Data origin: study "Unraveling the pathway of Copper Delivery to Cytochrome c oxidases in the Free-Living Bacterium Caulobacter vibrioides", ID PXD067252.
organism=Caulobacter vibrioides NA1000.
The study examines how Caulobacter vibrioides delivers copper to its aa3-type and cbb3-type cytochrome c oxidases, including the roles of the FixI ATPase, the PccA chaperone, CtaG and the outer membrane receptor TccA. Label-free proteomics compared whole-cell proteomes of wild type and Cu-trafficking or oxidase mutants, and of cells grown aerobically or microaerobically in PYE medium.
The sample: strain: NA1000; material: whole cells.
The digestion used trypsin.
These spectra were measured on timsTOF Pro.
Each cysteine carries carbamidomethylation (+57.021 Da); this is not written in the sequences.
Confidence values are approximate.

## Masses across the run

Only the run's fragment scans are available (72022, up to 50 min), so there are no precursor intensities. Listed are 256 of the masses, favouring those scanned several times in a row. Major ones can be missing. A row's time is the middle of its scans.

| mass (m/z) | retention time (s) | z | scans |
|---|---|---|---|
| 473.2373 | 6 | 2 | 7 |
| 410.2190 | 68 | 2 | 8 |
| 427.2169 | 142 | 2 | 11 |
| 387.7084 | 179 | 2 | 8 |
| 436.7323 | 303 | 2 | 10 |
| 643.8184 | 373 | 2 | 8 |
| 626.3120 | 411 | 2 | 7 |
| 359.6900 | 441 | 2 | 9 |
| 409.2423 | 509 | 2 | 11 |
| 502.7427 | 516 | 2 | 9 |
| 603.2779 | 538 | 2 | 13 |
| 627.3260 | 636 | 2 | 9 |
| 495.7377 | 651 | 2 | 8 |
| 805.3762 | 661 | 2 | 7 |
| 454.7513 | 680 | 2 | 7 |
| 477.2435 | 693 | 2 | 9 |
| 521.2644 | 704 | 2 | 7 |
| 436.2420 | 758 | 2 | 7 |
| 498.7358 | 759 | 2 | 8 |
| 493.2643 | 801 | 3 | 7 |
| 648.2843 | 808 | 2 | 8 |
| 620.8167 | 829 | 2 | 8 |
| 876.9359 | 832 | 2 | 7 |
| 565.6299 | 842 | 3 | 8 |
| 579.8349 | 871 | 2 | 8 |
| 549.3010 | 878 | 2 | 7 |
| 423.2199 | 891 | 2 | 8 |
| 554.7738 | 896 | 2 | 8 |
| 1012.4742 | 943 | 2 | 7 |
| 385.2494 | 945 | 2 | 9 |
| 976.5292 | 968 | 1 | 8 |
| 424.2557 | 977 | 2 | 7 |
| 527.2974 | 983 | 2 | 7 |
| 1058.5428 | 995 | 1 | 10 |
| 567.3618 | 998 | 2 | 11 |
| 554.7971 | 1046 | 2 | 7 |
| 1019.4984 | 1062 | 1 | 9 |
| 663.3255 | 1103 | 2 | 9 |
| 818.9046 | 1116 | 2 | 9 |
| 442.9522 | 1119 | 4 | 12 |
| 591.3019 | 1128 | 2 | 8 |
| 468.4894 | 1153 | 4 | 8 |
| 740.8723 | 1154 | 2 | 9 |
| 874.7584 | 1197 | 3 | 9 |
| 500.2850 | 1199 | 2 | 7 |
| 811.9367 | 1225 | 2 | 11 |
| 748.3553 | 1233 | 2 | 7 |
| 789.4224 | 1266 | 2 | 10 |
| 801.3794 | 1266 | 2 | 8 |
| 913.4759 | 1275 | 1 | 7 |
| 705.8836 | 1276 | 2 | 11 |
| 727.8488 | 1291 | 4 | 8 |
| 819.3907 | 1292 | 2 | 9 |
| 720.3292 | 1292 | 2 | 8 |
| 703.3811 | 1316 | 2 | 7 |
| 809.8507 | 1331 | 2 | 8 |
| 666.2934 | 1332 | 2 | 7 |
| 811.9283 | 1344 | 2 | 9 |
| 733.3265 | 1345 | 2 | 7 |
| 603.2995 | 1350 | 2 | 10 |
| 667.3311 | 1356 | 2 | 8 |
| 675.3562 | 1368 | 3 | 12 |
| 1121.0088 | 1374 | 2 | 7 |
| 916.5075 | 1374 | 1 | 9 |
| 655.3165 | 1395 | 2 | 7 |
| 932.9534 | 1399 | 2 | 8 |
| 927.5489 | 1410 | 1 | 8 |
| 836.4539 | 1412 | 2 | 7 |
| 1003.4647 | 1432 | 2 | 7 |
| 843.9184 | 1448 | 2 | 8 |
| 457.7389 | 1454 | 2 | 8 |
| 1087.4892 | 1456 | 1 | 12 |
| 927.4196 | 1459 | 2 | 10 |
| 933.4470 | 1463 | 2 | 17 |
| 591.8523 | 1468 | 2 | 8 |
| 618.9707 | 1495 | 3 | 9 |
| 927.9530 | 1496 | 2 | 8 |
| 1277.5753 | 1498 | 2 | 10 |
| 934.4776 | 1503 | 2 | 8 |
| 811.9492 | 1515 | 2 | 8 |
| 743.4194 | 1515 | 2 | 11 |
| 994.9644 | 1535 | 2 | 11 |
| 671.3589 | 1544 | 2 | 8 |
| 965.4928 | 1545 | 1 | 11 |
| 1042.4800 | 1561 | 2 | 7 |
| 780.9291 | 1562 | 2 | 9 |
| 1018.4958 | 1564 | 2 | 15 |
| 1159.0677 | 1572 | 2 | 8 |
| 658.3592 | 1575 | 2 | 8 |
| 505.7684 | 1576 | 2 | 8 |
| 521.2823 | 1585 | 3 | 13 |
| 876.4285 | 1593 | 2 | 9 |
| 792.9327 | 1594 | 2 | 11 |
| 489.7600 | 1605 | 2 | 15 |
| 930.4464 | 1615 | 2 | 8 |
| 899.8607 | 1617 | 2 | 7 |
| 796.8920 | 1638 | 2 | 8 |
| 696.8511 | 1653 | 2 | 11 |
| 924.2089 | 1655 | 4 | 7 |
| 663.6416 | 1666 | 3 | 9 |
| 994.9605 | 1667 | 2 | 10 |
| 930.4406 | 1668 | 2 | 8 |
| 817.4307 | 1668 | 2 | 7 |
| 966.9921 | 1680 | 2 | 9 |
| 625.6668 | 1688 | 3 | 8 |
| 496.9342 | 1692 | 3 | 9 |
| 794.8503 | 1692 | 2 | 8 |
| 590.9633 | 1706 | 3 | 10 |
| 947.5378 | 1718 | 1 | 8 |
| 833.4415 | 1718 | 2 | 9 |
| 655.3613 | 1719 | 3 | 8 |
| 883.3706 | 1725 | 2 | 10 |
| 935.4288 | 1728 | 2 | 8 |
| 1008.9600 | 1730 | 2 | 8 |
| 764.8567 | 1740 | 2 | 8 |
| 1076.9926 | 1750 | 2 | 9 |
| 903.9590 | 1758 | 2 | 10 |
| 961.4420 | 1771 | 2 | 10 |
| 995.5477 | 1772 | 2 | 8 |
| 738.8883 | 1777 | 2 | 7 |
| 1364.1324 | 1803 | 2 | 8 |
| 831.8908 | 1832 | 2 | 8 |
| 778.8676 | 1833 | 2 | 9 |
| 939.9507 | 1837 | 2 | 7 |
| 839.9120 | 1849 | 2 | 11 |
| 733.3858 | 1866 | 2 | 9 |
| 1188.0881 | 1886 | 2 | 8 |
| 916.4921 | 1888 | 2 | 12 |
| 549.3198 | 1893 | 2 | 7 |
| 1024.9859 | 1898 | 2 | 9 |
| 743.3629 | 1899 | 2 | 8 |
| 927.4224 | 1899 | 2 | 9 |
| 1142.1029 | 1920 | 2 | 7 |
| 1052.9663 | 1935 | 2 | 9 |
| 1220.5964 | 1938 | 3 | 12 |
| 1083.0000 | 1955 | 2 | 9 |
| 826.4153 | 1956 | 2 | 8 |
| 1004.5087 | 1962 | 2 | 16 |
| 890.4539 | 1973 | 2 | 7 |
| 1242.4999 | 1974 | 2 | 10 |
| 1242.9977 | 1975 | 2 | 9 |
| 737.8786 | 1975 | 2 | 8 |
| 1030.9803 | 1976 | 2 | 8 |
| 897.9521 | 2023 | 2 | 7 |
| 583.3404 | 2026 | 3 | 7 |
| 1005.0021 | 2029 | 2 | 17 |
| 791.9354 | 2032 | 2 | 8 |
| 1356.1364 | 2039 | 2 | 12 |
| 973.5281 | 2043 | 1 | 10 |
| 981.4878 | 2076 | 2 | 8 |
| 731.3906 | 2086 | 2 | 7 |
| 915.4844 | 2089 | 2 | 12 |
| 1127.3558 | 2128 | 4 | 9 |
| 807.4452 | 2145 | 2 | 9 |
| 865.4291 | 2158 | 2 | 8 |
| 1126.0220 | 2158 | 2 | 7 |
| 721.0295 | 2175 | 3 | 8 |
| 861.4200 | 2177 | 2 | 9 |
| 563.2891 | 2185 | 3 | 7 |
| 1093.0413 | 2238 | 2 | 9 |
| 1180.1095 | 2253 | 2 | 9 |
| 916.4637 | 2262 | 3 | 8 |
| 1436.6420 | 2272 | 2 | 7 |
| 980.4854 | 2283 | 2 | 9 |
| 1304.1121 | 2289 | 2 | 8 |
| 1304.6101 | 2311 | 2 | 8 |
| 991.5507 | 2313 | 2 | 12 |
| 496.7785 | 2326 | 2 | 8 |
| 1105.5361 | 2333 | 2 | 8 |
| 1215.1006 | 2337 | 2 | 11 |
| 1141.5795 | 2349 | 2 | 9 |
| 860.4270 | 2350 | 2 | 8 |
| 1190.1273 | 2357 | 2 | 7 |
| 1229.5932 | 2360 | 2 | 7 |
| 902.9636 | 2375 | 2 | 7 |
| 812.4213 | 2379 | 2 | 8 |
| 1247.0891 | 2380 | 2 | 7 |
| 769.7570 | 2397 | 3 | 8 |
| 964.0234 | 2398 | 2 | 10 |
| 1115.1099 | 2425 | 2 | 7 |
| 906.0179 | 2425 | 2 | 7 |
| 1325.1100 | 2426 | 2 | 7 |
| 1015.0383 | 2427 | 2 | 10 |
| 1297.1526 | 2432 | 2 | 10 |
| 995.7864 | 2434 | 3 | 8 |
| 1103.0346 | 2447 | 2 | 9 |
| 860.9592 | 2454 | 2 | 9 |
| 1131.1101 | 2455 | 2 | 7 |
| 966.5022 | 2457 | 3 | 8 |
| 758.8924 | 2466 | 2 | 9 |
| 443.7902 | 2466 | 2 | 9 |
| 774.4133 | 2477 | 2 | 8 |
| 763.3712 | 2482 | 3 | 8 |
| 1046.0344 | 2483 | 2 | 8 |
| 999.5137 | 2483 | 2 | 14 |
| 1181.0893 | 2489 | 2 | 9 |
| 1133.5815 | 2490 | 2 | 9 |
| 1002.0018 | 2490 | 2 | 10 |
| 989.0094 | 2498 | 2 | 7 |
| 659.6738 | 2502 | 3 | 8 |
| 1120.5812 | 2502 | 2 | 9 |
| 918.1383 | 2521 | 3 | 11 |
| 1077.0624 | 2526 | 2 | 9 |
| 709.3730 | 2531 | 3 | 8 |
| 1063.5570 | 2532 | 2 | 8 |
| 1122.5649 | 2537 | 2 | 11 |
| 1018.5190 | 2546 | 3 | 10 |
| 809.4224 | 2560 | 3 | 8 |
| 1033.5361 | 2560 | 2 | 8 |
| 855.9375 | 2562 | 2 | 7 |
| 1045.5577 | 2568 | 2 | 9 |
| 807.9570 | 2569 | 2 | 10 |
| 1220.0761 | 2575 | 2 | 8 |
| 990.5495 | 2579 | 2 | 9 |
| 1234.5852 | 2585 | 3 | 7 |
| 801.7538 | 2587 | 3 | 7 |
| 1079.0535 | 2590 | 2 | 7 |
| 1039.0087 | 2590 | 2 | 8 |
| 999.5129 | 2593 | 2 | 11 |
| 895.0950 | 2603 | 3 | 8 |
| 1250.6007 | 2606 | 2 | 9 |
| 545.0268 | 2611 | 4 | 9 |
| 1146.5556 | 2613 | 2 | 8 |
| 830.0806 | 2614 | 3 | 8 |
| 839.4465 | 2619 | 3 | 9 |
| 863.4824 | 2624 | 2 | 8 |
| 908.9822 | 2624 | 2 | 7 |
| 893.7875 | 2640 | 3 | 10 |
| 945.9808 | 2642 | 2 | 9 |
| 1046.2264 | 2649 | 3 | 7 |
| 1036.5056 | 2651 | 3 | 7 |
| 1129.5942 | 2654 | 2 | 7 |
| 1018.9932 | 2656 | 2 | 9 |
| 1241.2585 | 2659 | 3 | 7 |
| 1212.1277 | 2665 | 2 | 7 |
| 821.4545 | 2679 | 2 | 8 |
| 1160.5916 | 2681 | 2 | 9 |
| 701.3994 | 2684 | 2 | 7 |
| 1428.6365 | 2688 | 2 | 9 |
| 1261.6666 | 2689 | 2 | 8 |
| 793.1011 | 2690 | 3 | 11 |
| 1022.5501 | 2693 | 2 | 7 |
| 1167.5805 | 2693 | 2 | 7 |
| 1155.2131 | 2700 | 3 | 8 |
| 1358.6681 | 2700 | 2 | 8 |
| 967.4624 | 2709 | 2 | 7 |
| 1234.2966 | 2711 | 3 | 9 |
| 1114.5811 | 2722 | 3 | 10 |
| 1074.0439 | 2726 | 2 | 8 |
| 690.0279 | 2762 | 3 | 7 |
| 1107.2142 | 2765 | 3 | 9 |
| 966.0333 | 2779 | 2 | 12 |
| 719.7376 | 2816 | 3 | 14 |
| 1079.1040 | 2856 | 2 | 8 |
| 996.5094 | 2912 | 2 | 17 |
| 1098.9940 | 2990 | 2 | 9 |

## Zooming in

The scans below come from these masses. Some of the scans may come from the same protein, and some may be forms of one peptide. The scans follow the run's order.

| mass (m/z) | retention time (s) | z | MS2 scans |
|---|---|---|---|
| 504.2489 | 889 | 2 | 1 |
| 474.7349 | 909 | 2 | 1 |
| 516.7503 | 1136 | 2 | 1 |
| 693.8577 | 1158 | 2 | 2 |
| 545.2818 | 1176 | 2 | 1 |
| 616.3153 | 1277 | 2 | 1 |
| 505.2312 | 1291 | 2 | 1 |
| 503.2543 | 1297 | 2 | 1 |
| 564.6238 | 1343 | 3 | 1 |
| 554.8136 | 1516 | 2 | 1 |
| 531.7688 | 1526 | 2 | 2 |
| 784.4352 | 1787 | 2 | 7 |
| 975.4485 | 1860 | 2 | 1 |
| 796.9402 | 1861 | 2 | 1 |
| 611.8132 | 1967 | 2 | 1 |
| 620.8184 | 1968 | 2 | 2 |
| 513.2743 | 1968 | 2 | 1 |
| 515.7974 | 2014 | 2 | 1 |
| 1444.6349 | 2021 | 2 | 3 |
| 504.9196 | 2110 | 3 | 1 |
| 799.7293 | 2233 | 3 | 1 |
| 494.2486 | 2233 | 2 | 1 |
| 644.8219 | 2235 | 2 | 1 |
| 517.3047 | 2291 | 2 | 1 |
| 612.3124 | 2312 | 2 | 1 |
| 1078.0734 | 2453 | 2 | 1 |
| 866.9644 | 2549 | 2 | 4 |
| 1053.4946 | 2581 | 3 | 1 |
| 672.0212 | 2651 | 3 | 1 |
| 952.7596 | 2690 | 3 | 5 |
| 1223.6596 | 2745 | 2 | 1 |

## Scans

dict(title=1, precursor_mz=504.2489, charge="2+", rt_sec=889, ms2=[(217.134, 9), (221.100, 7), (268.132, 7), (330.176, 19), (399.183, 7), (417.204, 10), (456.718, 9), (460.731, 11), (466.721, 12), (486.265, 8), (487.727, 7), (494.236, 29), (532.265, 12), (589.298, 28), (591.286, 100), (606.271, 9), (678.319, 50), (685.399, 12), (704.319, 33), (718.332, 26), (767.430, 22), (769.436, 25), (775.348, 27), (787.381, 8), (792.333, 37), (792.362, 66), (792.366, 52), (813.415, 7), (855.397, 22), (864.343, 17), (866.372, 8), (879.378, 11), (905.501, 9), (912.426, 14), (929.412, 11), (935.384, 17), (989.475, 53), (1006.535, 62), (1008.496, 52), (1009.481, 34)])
Match: SKNSPFDGR [99%]
Assignments:
330.176  b3
417.204  b4
460.731  y8(2+)
494.236  y4
591.286  y5
678.319  y6
792.362  y7

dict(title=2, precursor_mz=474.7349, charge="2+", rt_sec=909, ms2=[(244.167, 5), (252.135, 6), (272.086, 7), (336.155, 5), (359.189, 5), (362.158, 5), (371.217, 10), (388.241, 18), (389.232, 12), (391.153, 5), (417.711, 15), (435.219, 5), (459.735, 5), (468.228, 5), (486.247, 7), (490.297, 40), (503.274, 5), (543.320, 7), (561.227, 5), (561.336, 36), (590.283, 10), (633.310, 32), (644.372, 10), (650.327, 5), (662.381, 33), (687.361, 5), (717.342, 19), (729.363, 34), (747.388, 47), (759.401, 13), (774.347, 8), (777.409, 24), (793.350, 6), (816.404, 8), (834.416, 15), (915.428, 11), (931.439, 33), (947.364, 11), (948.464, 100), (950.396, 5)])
Match: NSPFDGRR [99%]
Assignments:
252.135  y4(2+)
371.217  y3-17
388.241  y3
417.711  y7(2+)
486.247  y4-17
561.227  b5
633.310  y5-17
650.327  y5
729.363  y6-18
747.388  y6
774.347  b7
816.404  y7-18
834.416  y7
948.464  precursor

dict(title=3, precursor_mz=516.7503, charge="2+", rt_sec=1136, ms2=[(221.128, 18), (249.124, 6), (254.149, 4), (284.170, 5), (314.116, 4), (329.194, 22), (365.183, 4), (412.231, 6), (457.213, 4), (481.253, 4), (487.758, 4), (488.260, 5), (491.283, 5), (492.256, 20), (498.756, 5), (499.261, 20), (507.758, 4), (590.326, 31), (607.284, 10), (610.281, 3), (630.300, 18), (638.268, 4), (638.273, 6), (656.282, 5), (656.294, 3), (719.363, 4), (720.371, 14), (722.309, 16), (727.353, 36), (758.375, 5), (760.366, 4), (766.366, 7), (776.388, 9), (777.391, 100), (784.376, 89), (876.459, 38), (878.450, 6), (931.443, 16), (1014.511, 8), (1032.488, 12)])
Match: TFGPMSGAHK [99%]
Assignments:
221.128  a2
249.124  b2
284.170  y2
412.231  y4
481.253  y5-18
499.261  y5
630.300  y6
727.353  y7
766.366  y8-18
784.376  y8
931.443  y9
1032.488  precursor
Probable second peptide in the scan: GPVGETNSLR (2+), giving b3 254.149, y5 590.326, y6 719.363, y7 776.388

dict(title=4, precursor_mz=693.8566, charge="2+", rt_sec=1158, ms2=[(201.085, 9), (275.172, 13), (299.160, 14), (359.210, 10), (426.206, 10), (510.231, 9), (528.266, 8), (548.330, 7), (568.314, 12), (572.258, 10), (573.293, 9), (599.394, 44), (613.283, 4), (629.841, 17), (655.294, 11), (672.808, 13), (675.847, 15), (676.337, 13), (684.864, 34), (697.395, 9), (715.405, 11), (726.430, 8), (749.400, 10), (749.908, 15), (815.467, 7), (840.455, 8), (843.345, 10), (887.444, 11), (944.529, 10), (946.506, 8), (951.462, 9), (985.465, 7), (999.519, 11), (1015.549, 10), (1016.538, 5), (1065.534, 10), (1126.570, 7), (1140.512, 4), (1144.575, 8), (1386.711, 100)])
Match: ELEAETDPVKQK [90%]
Assignments:
275.172  y2
572.258  b5
599.394  y5
655.294  b6-18
684.864  precursor-18(2+)
697.395  y6-17
815.467  y7
1015.549  y9
1126.570  y10-18
1144.575  y10
1386.711  precursor

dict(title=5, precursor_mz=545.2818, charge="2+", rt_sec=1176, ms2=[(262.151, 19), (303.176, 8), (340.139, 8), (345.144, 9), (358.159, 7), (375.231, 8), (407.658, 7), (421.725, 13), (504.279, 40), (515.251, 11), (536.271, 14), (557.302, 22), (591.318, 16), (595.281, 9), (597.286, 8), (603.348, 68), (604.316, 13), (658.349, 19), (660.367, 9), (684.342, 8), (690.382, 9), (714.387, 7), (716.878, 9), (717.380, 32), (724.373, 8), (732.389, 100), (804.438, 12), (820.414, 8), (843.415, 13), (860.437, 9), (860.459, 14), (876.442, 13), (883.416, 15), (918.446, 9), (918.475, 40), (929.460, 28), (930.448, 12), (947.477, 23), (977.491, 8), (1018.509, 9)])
Match: AASQEVELSR [99%]
Assignments:
262.151  y2
358.159  int(EVE)
375.231  y3
421.725  y7-18(2+)
504.279  y4
536.271  precursor-18(2+)
603.348  y5
714.387  y6-18
732.389  y6
843.415  y7-17
860.437  y7
929.460  y8-18
930.448  y8-17
947.477  y8
1018.509  y9

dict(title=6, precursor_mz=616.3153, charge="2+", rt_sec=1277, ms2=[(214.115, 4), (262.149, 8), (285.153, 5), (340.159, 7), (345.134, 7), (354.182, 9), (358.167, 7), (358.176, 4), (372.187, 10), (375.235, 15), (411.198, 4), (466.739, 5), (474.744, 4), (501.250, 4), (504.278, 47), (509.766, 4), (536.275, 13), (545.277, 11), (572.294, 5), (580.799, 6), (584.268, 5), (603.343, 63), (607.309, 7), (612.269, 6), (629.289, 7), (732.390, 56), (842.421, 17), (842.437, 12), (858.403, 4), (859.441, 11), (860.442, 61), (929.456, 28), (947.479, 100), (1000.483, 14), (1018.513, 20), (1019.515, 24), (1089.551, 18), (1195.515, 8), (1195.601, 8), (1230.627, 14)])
Against scan 5, this peptide measures about 142.07 Da heavier. Recurring here: scan 5's y2, y3, y4, y5, y6, y7, y8 and y9.
Match: AAAASQEVELSR [99%]
Assignments:
214.115  b3
262.149  y2
285.153  b4
354.182  b5-18
372.187  b5
375.235  y3
501.250  y9-17(2+)
504.278  y4
509.766  y9(2+)
536.275  y10-18(2+)
545.277  y10(2+)
572.294  y11-17(2+)
580.799  y11(2+)
603.343  y5
607.309  precursor-18(2+)
612.269  b7-17
629.289  b7
732.390  y6
842.437  y7-18
860.442  y7
929.456  y8-18
947.479  y8
1018.513  y9
1019.515  y9 iso1
1089.551  y10

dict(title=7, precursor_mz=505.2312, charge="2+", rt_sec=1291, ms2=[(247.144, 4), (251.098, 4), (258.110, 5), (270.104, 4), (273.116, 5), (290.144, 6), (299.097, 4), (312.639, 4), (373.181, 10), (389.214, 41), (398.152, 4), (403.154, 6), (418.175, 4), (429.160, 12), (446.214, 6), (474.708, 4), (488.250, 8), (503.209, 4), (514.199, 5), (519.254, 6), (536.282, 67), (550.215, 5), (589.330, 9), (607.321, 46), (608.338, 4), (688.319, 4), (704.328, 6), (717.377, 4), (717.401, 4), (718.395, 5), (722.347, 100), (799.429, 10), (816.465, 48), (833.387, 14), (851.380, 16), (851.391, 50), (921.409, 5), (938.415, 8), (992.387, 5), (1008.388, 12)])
Match: ASEDAFVDR [99%]
Assignments:
247.144  int(FV)
270.104  b3-18
273.116  y2-17
290.144  y2
389.214  y3
519.254  y4-17
536.282  y4
607.321  y5
704.328  y6-18
722.347  y6
833.387  y7-18
851.391  y7
938.415  y8

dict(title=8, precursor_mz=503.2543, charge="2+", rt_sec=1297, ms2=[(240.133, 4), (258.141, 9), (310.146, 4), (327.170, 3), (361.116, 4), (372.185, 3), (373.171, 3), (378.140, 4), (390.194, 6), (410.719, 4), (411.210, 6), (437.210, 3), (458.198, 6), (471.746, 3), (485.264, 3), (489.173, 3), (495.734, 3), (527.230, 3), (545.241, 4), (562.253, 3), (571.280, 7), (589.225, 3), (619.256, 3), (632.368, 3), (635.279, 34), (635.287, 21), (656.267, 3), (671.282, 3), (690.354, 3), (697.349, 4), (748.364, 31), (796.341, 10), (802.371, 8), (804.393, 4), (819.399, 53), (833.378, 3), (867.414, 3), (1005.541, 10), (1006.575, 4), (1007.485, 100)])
Match: SVALMNDQK [99%]
Assignments:
240.133  b3-18
258.141  b3
361.116  int(MND)
372.185  y3-18
373.171  y3-17
390.194  y3
489.173  int(MNDQ)
635.279  y5
748.364  y6
802.371  y7-17
819.399  y7

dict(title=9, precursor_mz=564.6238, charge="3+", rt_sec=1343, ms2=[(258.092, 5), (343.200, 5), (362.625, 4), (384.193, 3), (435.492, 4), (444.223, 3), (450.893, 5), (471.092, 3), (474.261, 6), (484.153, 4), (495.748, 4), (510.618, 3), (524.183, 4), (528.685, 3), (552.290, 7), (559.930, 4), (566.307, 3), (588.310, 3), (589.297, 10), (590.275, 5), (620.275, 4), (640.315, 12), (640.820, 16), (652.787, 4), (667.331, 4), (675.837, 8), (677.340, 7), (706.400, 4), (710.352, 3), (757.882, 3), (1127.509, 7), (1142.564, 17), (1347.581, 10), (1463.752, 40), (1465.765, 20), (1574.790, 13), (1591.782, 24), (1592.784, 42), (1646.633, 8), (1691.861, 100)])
Match: VELAHRPYHDALDR [99%]
Assignments:
450.893  y11(3+)
474.261  y4
552.290  b9(2+)
589.297  y5
640.315  y10(2+)
640.820  y10(2+) iso1
667.331  y11-17(2+)
675.837  y11(2+)
706.400  b6
1142.564  y9
1463.752  y12
1574.790  y13-18
1592.784  y13
1691.861  precursor

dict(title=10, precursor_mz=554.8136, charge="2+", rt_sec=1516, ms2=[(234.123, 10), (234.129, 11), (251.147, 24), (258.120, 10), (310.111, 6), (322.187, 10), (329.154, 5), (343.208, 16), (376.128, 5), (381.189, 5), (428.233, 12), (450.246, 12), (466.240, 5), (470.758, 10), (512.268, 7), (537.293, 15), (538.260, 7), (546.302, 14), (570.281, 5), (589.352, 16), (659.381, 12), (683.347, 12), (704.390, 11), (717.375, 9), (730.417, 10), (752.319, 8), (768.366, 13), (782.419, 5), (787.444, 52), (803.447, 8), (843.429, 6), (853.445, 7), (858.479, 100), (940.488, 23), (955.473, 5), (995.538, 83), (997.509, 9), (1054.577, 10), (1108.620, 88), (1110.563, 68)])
Match: LHAGALNLSGR [99%]
Assignments:
251.147  b2
322.187  b3
450.246  b5
546.302  y5
659.381  y6
730.417  y7
787.444  y8
858.479  y9
995.538  y10
1108.620  precursor

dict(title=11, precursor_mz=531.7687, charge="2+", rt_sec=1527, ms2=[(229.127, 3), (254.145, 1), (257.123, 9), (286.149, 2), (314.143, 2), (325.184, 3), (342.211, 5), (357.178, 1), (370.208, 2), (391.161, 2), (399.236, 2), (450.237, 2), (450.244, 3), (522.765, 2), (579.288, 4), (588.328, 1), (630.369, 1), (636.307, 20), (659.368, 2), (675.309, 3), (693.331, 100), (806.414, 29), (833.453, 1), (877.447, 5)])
Match: GGAAIGGEFAGR [99%]
Assignments:
229.127  a4
257.123  b4
286.149  y3-17
342.211  a5
357.178  int(IGGE)
370.208  b5
391.161  int(GGEF)
450.244  y4
522.765  precursor-18(2+)
579.288  y5
636.307  y6
693.331  y7
806.414  y8
877.447  y9

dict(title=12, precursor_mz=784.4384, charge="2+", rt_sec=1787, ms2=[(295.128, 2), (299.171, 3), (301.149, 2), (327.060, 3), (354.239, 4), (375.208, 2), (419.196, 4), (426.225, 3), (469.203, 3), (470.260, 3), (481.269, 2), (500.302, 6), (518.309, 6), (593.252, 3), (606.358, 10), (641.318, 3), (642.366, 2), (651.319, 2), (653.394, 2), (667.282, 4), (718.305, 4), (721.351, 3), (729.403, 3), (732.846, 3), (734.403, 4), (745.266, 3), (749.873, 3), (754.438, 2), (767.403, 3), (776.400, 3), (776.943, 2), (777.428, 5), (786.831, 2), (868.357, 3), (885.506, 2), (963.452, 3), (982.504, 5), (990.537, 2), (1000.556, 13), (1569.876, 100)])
Match: INEIVNNPRPFVR [90%]
Assignments:
470.260  b4
518.309  y4
606.358  y10(2+)
754.438  y6-17
885.506  y7
982.504  y8-17

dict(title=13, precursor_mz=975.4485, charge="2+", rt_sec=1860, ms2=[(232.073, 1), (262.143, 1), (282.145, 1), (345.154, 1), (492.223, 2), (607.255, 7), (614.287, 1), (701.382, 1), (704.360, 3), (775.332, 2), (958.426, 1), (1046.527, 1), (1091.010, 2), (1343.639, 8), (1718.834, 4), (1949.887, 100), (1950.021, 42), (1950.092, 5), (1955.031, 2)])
Match: ACLFDPAEAEAAQDKEGK [90%]
Assignments:
232.073  b2
345.154  b3
492.223  b4
607.255  b5
704.360  y6
775.332  b7
1046.527  y10
1343.639  y13
1718.834  y16
1949.887  precursor

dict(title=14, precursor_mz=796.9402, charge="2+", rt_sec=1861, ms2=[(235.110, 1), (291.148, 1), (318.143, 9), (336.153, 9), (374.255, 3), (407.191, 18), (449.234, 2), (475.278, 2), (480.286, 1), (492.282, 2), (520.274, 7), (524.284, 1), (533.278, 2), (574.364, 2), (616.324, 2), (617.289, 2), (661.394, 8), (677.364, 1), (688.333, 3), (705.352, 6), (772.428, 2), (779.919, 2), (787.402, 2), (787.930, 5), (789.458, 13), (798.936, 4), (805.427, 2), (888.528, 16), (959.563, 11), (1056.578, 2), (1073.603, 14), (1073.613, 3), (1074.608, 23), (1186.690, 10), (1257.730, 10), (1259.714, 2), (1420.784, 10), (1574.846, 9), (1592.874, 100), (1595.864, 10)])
Match: ATYAINAVQSSLAKR [99%]
Assignments:
318.143  b3-18
336.153  b3
374.255  y3
407.191  b4
480.286  y9(2+)
492.282  a5
520.274  b5
574.364  y5
617.289  b6-17
661.394  y6
677.364  a7
688.333  b7-17
705.352  b7
772.428  y7-17
787.402  b8-17
787.930  precursor-18(2+)
789.458  y7
888.528  y8
959.563  y9
1056.578  y10-17
1073.603  y10
1186.690  y11
1257.730  y12
1420.784  y13
1592.874  precursor

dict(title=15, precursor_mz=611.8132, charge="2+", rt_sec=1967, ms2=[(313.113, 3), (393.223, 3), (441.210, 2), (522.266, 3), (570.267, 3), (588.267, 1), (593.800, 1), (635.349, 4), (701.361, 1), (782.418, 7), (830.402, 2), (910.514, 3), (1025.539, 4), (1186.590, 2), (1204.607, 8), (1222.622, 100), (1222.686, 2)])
Match: QS[Dehydrated]DKFLEAFR [85%]; something else [15%]
Assignments:
313.113  b3
393.223  y3
441.210  b4
522.266  y4
570.267  b5-18
635.349  y5
701.361  b6
782.418  y6
830.402  b7
910.514  y7
1025.539  y8
1222.622  precursor

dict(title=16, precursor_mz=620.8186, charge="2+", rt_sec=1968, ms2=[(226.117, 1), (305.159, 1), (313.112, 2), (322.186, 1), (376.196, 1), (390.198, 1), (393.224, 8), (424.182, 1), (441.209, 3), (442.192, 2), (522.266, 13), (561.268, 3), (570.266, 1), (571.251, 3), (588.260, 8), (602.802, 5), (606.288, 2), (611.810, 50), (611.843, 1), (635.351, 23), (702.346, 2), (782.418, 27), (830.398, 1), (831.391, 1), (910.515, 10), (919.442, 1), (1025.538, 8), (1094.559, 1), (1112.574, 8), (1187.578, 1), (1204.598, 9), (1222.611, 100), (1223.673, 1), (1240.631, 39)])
Compared with scan 15, the neutral mass is about 18.01 Da heavier. The peaks in common include that scan's y3, y4, y5, y6, y7 and y8.
Match: QSDKFLEAFR [99%]
Assignments:
305.159  y2-17
313.112  b3-18
322.186  y2
376.196  y3-17
390.198  int(FLE)
393.224  y3
441.209  b4-18
442.192  b4-17
522.266  y4
606.288  b5
611.810  precursor-18(2+)
635.351  y5
702.346  b6-17
782.418  y6
830.398  b7-18
831.391  b7-17
910.515  y7
919.442  b8
1025.538  y8
1094.559  y9-18
1112.574  y9
1240.631  precursor

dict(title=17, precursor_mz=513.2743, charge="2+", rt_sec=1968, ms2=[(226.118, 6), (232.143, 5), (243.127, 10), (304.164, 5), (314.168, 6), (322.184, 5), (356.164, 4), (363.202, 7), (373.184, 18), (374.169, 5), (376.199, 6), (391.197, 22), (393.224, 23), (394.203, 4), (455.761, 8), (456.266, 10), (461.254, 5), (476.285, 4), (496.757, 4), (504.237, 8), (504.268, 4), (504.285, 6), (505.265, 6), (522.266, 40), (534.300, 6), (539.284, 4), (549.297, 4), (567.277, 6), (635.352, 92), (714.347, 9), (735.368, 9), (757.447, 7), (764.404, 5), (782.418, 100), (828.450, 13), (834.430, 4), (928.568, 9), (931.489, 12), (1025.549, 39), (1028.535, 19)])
Relative to scan 16, this peptide measures about 215.09 Da lighter. Shared peaks include that scan's y2, y3, y4, y5 and y6. Shifted by that mass: that scan's b5 to 391.197 (b3 here).
Match: DKFLEAFR [99%]
Assignments:
226.118  b2-18
314.168  int(LEA)
322.184  y2
363.202  a3
373.184  b3-18
374.169  b3-17
376.199  y3-17
391.197  b3
393.224  y3
455.761  y7(2+)
476.285  a4
504.268  precursor-18(2+)
504.285  b4
522.266  y4
635.352  y5
764.404  y6-18
782.418  y6

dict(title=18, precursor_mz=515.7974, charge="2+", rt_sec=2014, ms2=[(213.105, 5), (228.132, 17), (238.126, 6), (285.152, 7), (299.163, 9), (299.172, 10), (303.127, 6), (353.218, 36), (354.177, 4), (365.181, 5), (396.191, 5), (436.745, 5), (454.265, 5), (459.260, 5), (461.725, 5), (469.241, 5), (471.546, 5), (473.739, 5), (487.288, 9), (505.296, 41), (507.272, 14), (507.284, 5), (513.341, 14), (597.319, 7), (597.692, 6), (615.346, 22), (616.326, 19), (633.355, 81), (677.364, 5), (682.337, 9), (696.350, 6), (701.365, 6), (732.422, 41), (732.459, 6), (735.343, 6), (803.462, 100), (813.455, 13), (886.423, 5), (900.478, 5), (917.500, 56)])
Match: INAVQSSLAK [99%]
Assignments:
228.132  b2
299.172  b3
303.127  int(QSS)
459.260  y9(2+)
487.288  y5-18
505.296  y5
507.284  precursor-17(2+)
615.346  y6-18
616.326  y6-17
633.355  y6
732.422  y7
803.462  y8
813.455  b8
900.478  y9-17
917.500  y9

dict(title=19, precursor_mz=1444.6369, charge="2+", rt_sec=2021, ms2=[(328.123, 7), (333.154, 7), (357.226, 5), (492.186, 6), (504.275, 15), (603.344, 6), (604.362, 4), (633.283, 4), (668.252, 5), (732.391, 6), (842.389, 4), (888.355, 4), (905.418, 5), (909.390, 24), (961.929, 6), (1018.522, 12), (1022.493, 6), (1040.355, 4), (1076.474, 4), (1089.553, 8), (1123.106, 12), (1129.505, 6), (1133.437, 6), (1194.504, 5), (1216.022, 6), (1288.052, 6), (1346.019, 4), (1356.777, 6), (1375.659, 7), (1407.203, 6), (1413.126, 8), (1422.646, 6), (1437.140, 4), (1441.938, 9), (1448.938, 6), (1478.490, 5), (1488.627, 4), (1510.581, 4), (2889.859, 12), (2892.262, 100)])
Compared with scan 6, this peptide measures about 1656.64 Da heavier. Shared peaks include scan 6's y4, y5, y6, y9 and y10.
Match: ISSSEEFEGNPM[Oxidation]ADM[Oxidation]AAAASQEVELSR [90%]
Assignments:
357.226  y3-18
504.275  y4
603.344  y5
633.283  b6
732.391  y6
909.390  b8
961.929  y18(2+)
1018.522  y9
1089.553  y10
1510.581  b14

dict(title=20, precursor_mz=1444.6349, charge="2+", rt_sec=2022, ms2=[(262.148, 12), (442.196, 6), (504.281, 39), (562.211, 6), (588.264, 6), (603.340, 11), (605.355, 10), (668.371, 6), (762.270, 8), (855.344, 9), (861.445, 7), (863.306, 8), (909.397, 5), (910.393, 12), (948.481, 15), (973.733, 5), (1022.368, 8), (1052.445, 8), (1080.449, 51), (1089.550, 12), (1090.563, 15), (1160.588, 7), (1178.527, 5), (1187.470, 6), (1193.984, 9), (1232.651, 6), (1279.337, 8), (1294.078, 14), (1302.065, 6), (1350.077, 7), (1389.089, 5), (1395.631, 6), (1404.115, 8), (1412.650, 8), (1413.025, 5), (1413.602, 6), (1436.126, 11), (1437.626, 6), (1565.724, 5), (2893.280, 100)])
Same precursor as scan 19 and at about the same time. Shared peaks include scan 19's b8, y4, y5 and y10.
Match: ISSSEEFEGNPM[Oxidation]ADM[Oxidation]AAAASQEVELSR [90%]
Assignments:
262.148  y2
504.281  y4
603.340  y5
909.397  b8
1052.445  a10
1080.449  b10
1089.550  y10
1090.563  y10 iso1
1160.588  y11
1436.126  precursor-17(2+)

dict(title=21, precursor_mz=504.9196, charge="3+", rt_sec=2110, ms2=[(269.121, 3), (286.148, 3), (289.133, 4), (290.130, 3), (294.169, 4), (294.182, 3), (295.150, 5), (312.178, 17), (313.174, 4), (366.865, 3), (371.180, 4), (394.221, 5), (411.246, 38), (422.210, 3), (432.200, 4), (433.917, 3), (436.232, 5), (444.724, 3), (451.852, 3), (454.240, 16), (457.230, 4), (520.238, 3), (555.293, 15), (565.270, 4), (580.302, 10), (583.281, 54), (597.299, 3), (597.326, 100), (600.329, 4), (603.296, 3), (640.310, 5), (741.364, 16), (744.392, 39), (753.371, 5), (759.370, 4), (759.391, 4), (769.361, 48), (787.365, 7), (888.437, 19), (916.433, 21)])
Match: ERPAEWFWVHR [99%]
Assignments:
269.121  b2-17
286.148  b2
294.169  y2-18
295.150  y2-17
312.178  y2
394.221  y3-17
411.246  y3
436.232  b4-18
454.240  b4
457.230  y6-17(2+)
565.270  b5-18
580.302  y4-17
583.281  b5
597.326  y4
741.364  a6
744.392  y5
769.361  b6
888.437  a7
916.433  b7

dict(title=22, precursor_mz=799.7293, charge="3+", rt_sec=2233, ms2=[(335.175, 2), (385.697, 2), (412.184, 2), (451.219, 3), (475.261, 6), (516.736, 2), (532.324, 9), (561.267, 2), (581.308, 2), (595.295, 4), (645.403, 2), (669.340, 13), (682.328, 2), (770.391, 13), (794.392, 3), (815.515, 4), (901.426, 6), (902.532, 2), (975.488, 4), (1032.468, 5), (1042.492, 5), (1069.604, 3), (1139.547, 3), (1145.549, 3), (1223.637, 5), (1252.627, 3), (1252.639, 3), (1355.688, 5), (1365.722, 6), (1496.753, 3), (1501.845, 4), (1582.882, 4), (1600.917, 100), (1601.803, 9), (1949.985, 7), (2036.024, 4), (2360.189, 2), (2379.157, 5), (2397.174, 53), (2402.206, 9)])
Match: TSTASPNHFVPIIMMTGHATQR [90%]
Assignments:
335.175  y6(2+)
385.697  y7(2+)
451.219  y8(2+)
475.261  y4
516.736  y9(2+)
561.267  b11-18(2+)
595.295  y5-17
669.340  y6
770.391  y7
901.426  y8
975.488  y17(2+)
1032.468  y9
1042.492  b10
1139.547  b11
1145.549  y10
1252.627  b12
1355.688  y12
1365.722  b13
1496.753  b14
1601.803  y14
1949.985  y17
2397.174  precursor

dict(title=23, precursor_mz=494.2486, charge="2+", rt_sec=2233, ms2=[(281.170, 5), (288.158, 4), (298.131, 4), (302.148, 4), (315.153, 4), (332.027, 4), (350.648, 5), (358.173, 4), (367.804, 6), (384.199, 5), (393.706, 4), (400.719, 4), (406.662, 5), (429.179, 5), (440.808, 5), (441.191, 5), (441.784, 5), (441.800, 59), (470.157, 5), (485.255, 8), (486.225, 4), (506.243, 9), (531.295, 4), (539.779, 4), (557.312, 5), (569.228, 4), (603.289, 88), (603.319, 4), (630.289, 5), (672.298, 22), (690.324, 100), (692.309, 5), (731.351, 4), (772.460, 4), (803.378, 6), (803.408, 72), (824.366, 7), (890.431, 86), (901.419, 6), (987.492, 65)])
Match: PSISPMAER [99%]
Assignments:
302.148  y5(2+)
358.173  y3-17
429.179  int(PMAE)
506.243  y4
603.289  y5
690.324  y6
803.408  y7
890.431  y8
987.492  precursor

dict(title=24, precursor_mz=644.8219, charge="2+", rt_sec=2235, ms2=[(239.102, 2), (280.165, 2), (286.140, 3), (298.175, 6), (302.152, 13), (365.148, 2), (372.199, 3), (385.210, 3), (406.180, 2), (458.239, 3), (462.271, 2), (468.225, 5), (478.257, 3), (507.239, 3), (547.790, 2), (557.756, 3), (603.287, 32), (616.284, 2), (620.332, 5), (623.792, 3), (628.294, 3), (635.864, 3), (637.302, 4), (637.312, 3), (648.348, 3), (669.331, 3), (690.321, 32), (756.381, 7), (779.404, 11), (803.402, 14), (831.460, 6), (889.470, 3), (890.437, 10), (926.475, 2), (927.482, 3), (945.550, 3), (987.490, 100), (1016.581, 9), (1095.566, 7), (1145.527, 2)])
Relative to scan 23, the neutral mass is about 301.15 Da heavier. The peaks in common include that scan's y5, y6, y7 and y8.
Match: MGLPSISPMAER [90%]
Assignments:
280.165  int(LPS-18)
298.175  int(LPS)
302.152  b3
385.210  int(PSIS)
468.225  b5-18
603.287  y5
690.321  y6
803.402  y7
890.437  y8
987.490  y9

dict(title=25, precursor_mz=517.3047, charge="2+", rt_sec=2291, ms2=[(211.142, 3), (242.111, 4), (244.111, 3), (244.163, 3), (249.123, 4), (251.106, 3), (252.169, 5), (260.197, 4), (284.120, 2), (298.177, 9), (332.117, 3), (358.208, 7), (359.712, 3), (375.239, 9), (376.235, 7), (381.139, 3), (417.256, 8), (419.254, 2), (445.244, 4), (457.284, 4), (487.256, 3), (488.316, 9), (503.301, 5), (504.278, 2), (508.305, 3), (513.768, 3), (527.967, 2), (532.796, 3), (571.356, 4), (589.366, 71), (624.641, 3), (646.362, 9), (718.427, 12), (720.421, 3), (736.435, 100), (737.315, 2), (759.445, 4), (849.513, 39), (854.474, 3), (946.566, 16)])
Match: SPLFTIVTR [99%]
Assignments:
211.142  int(PL)
249.123  int(FT)
298.177  b3
358.208  y3-17
359.712  y6-18(2+)
375.239  y3
445.244  b4
488.316  y4
508.305  precursor-18(2+)
571.356  y5-18
589.366  y5
718.427  y6-18
736.435  y6
849.513  y7
946.566  y8

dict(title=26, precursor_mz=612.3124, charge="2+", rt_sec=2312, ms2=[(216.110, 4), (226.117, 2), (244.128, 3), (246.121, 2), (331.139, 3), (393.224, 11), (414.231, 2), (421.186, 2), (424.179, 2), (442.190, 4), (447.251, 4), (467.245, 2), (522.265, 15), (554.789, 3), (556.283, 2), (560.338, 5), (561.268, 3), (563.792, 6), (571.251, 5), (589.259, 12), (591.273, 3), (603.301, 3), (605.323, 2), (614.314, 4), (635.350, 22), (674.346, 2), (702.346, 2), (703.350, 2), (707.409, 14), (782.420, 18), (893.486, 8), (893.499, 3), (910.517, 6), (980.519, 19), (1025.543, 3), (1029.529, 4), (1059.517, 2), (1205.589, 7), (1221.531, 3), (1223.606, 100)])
Relative to scan 16, the neutral mass is about 17.01 Da lighter. Shared peaks include scan 16's y3, y4, y5, y6, y7 and y8.
Match: [Gln->pyro-Glu]-QSDKFLEAFR [90%]
Assignments:
393.224  y3
424.179  b4-18
442.190  b4
447.251  y7-17(2+)
522.265  y4
561.268  a5
571.251  b5-18
589.259  b5
603.301  precursor-18(2+)
635.350  y5
674.346  a6
702.346  b6
782.420  y6
893.486  y7-17
910.517  y7
1025.543  y8
1223.606  precursor

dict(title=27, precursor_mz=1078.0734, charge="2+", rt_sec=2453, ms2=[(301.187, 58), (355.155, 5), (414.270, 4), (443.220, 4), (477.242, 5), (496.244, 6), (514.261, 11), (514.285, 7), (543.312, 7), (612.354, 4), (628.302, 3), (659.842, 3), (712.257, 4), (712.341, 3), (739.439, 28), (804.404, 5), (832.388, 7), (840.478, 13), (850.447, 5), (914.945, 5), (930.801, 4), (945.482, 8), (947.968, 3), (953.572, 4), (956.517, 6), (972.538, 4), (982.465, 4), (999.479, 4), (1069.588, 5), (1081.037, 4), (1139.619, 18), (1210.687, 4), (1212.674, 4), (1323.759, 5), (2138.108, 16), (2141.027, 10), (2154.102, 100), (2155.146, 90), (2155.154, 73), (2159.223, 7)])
Match: TAAAQANGFLAGEITPVEIPGK [99%]
Assignments:
301.187  y3
414.270  y4
443.220  b5
496.244  b6-18
514.261  b6
543.312  y5
628.302  b7
739.439  y7
832.388  b9
840.478  y8
945.482  b10
953.572  y9
956.517  y19(2+)
999.479  b11-17
1139.619  y11
1210.687  y12
1323.759  y13
2155.146  precursor

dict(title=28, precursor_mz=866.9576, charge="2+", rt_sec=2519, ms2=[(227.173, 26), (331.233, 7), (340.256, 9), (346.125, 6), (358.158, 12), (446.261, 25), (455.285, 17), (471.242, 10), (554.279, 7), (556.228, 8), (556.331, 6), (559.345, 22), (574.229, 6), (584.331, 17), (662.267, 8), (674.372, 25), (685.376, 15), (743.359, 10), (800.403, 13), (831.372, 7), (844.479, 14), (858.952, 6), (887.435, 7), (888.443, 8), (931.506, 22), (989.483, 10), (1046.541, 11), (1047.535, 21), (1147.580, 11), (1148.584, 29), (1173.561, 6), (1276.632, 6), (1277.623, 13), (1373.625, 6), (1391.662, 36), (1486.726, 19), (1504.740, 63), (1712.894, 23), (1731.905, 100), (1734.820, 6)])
Match: no reliable match

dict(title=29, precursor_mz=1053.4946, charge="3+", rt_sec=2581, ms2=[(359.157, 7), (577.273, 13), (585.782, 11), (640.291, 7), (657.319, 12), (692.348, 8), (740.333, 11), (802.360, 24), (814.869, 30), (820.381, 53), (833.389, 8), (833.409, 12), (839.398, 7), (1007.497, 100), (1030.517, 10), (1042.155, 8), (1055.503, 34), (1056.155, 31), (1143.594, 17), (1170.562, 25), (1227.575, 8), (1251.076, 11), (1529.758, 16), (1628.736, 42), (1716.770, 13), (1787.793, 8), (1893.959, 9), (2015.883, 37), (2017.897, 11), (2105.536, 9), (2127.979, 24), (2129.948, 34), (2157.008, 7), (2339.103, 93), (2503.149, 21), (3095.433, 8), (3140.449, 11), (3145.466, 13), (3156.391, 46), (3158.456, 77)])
Match: no peptide assigned
Some peaks fit a peptide that may have been co-isolated: NLTQEAYPILGGNASPSNSGYPAVYDVM[Oxidation]GR (3+), giving b6 657.319, b7 820.381, b9 1030.517, b15 1529.758, y15 1628.736, y21 2127.979

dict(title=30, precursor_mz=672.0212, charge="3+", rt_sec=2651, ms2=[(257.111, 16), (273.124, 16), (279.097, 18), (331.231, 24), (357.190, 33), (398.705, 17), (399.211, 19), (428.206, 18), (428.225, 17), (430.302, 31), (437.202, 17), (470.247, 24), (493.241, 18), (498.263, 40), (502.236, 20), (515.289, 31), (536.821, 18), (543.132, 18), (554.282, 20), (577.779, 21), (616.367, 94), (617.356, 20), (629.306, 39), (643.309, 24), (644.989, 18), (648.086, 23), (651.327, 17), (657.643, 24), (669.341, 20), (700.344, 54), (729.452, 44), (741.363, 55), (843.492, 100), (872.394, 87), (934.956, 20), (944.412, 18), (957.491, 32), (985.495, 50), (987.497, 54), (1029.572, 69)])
Match: QRGQVGDMIWNIGEVIAK [99%]
Assignments:
331.231  y3
430.302  y4
470.247  b4
515.289  y9(2+)
577.779  b10-17(2+)
616.367  y6
643.309  b11(2+)
729.452  y7
741.363  b7
843.492  y8
957.491  a9
985.495  b9
1029.572  y9

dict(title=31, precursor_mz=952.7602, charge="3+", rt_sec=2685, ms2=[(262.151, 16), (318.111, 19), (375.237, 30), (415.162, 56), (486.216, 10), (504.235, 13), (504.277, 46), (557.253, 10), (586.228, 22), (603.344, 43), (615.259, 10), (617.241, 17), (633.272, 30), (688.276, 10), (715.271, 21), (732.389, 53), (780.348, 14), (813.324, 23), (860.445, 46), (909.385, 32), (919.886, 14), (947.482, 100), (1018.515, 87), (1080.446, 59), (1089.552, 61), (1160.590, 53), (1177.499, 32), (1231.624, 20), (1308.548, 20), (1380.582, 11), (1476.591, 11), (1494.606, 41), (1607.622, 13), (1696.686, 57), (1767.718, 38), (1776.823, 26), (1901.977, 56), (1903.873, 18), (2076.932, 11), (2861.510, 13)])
Against scan 20, the neutral mass is about 32.00 Da lighter. The peaks in common include scan 20's b8, b10, y2, y4, y5, y10 and y11.
Match: ISSSEEFEGNPMADMAAAASQEVELSR [99%]
Assignments:
262.151  y2
318.111  int(MAD)
375.237  y3
415.162  int(PMAD)
486.216  b5-18
504.235  b5
504.277  y4
603.344  y5
615.259  b6-18
617.241  int(PMADMA)
633.272  b6
732.389  y6
780.348  b7
860.445  y7
909.385  b8
947.482  y8
1018.515  y9
1080.446  b10
1089.552  y10
1160.590  y11
1177.499  b11
1231.624  y12
1308.548  b12
1476.591  b14-18
1494.606  b14
1607.622  b15-18
1696.686  b16
1767.718  b17
1776.823  y17
2076.932  y20

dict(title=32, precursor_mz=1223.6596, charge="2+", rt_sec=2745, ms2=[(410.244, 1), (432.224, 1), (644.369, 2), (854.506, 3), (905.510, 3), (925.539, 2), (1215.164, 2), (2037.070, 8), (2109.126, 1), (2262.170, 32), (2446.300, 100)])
Match: LAPGAPADLVLCDIDAPIIVDAAR [90%]
Assignments:
410.244  b5
432.224  y4
644.369  y6
854.506  y8
905.510  b10
925.539  y9
2037.070  y19
2262.170  y22
2446.300  precursor

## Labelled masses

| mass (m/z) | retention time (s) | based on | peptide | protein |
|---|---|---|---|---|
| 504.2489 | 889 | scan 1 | SKNSPFDGR | Dihydroorotase (A0A0H3CAV9) |
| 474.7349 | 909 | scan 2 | NSPFDGRR | Dihydroorotase (A0A0H3CAV9) |
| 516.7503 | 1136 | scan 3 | TFGPMSGAHK | Lipid A biosynthesis lauroyl acyltransferase (A0A0H3C8T4) |
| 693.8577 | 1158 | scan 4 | ELEAETDPVKQK | Biotin carboxylase (A0A0H3CBA7) |
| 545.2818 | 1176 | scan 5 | AASQEVELSR | exbB |
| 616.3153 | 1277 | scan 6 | AAAASQEVELSR | exbB |
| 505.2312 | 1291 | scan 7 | ASEDAFVDR | N-formylglutamate deformylase (A0A0H3C4L3) |
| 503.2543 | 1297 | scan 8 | SVALMNDQK | Lipid A biosynthesis lauroyl acyltransferase (A0A0H3C8T4) |
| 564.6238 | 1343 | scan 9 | VELAHRPYHDALDR | N-formylglutamate deformylase (A0A0H3C4L3) |
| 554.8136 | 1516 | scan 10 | LHAGALNLSGR | fixI |
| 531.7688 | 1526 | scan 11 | GGAAIGGEFAGR | Dihydroorotase (A0A0H3CAV9) |
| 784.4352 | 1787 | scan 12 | INEIVNNPRPFVR | cleB |
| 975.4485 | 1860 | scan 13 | ACLFDPAEAEAAQDKEGK | fixI |
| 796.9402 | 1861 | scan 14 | ATYAINAVQSSLAKR | exbB |
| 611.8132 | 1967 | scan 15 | QS[Dehydrated]DKFLEAFR | exbB |
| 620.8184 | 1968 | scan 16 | QSDKFLEAFR | exbB |
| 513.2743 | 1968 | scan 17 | DKFLEAFR | exbB |
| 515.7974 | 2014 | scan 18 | INAVQSSLAK | exbB |
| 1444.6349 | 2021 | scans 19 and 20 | ISSSEEFEGNPM[Oxidation]ADM[Oxidation]AAAASQEVELSR | exbB |
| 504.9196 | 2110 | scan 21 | ERPAEWFWVHR | Lipid A biosynthesis lauroyl acyltransferase (A0A0H3C8T4) |
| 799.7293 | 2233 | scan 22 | TSTASPNHFVPIIMMTGHATQR | cleB |
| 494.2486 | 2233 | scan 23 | PSISPMAER | Dihydroorotase (A0A0H3CAV9) |
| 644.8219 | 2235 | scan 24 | MGLPSISPMAER | Dihydroorotase (A0A0H3CAV9) |
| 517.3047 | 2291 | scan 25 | SPLFTIVTR | Biotin carboxylase (A0A0H3CBA7) |
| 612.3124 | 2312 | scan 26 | [Gln->pyro-Glu]-QSDKFLEAFR | exbB |
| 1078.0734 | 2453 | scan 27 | TAAAQANGFLAGEITPVEIPGK | 3-oxoadipyl-CoA thiolase (A0A0H3C9X2) |
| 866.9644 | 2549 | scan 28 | unknown | - |
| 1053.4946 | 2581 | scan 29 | unknown | - |
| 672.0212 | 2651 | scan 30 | QRGQVGDMIWNIGEVIAK | Fumarylpyruvate hydrolase (A0A0H3CE09) |
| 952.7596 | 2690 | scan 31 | ISSSEEFEGNPMADMAAAASQEVELSR | exbB |
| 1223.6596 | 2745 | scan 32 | LAPGAPADLVLCDIDAPIIVDAAR | Dihydroorotase (A0A0H3CAV9) |

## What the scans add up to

- Scans 1, 2, 11, 23, 24 and 32: 6 peptides of Dihydroorotase (CCNA_02526, A0A0H3CAV9). These scans cover residues 196-219, 376-399 and 404-413 of its 433 residues.
- Scans 3, 8 and 21: 3 peptides of Lipid A biosynthesis lauroyl acyltransferase (CCNA_02333, A0A0H3C8T4). These scans cover residues 46-55, 194-202 and 283-293 of its 314 residues.
- Scans 4 and 25: 2 peptides of Biotin carboxylase (CCNA_03320, A0A0H3CBA7). These scans cover residues 955-963 and 1008-1019 of its 1078 residues.
- Scans 5, 6, 14, 15, 16, 17, 18, 19, 20, 26 and 31: 7 peptides of TonB accessory protein exbB (exbB, A0A0H3CAE9). These scans cover residues 121-130, 141-167 and 185-199 of its 302 residues.
- Scans 7 and 9: 2 peptides of N-formylglutamate deformylase (CCNA_00780, A0A0H3C4L3). These scans cover residues 69-77 and 159-172 of its 308 residues.
- Scans 10 and 13: 2 peptides of E1-E2 cation pump ATPase fixI (fixI, A0A0H3C6P0). These scans cover residues 88-105 and 309-319 of its 724 residues.
- Scans 12 and 22: 2 peptides of Single domain receiver protein CleB (cleB, A0A0H3C7W7). These scans cover residues 77-98 and 125-137 of its 184 residues.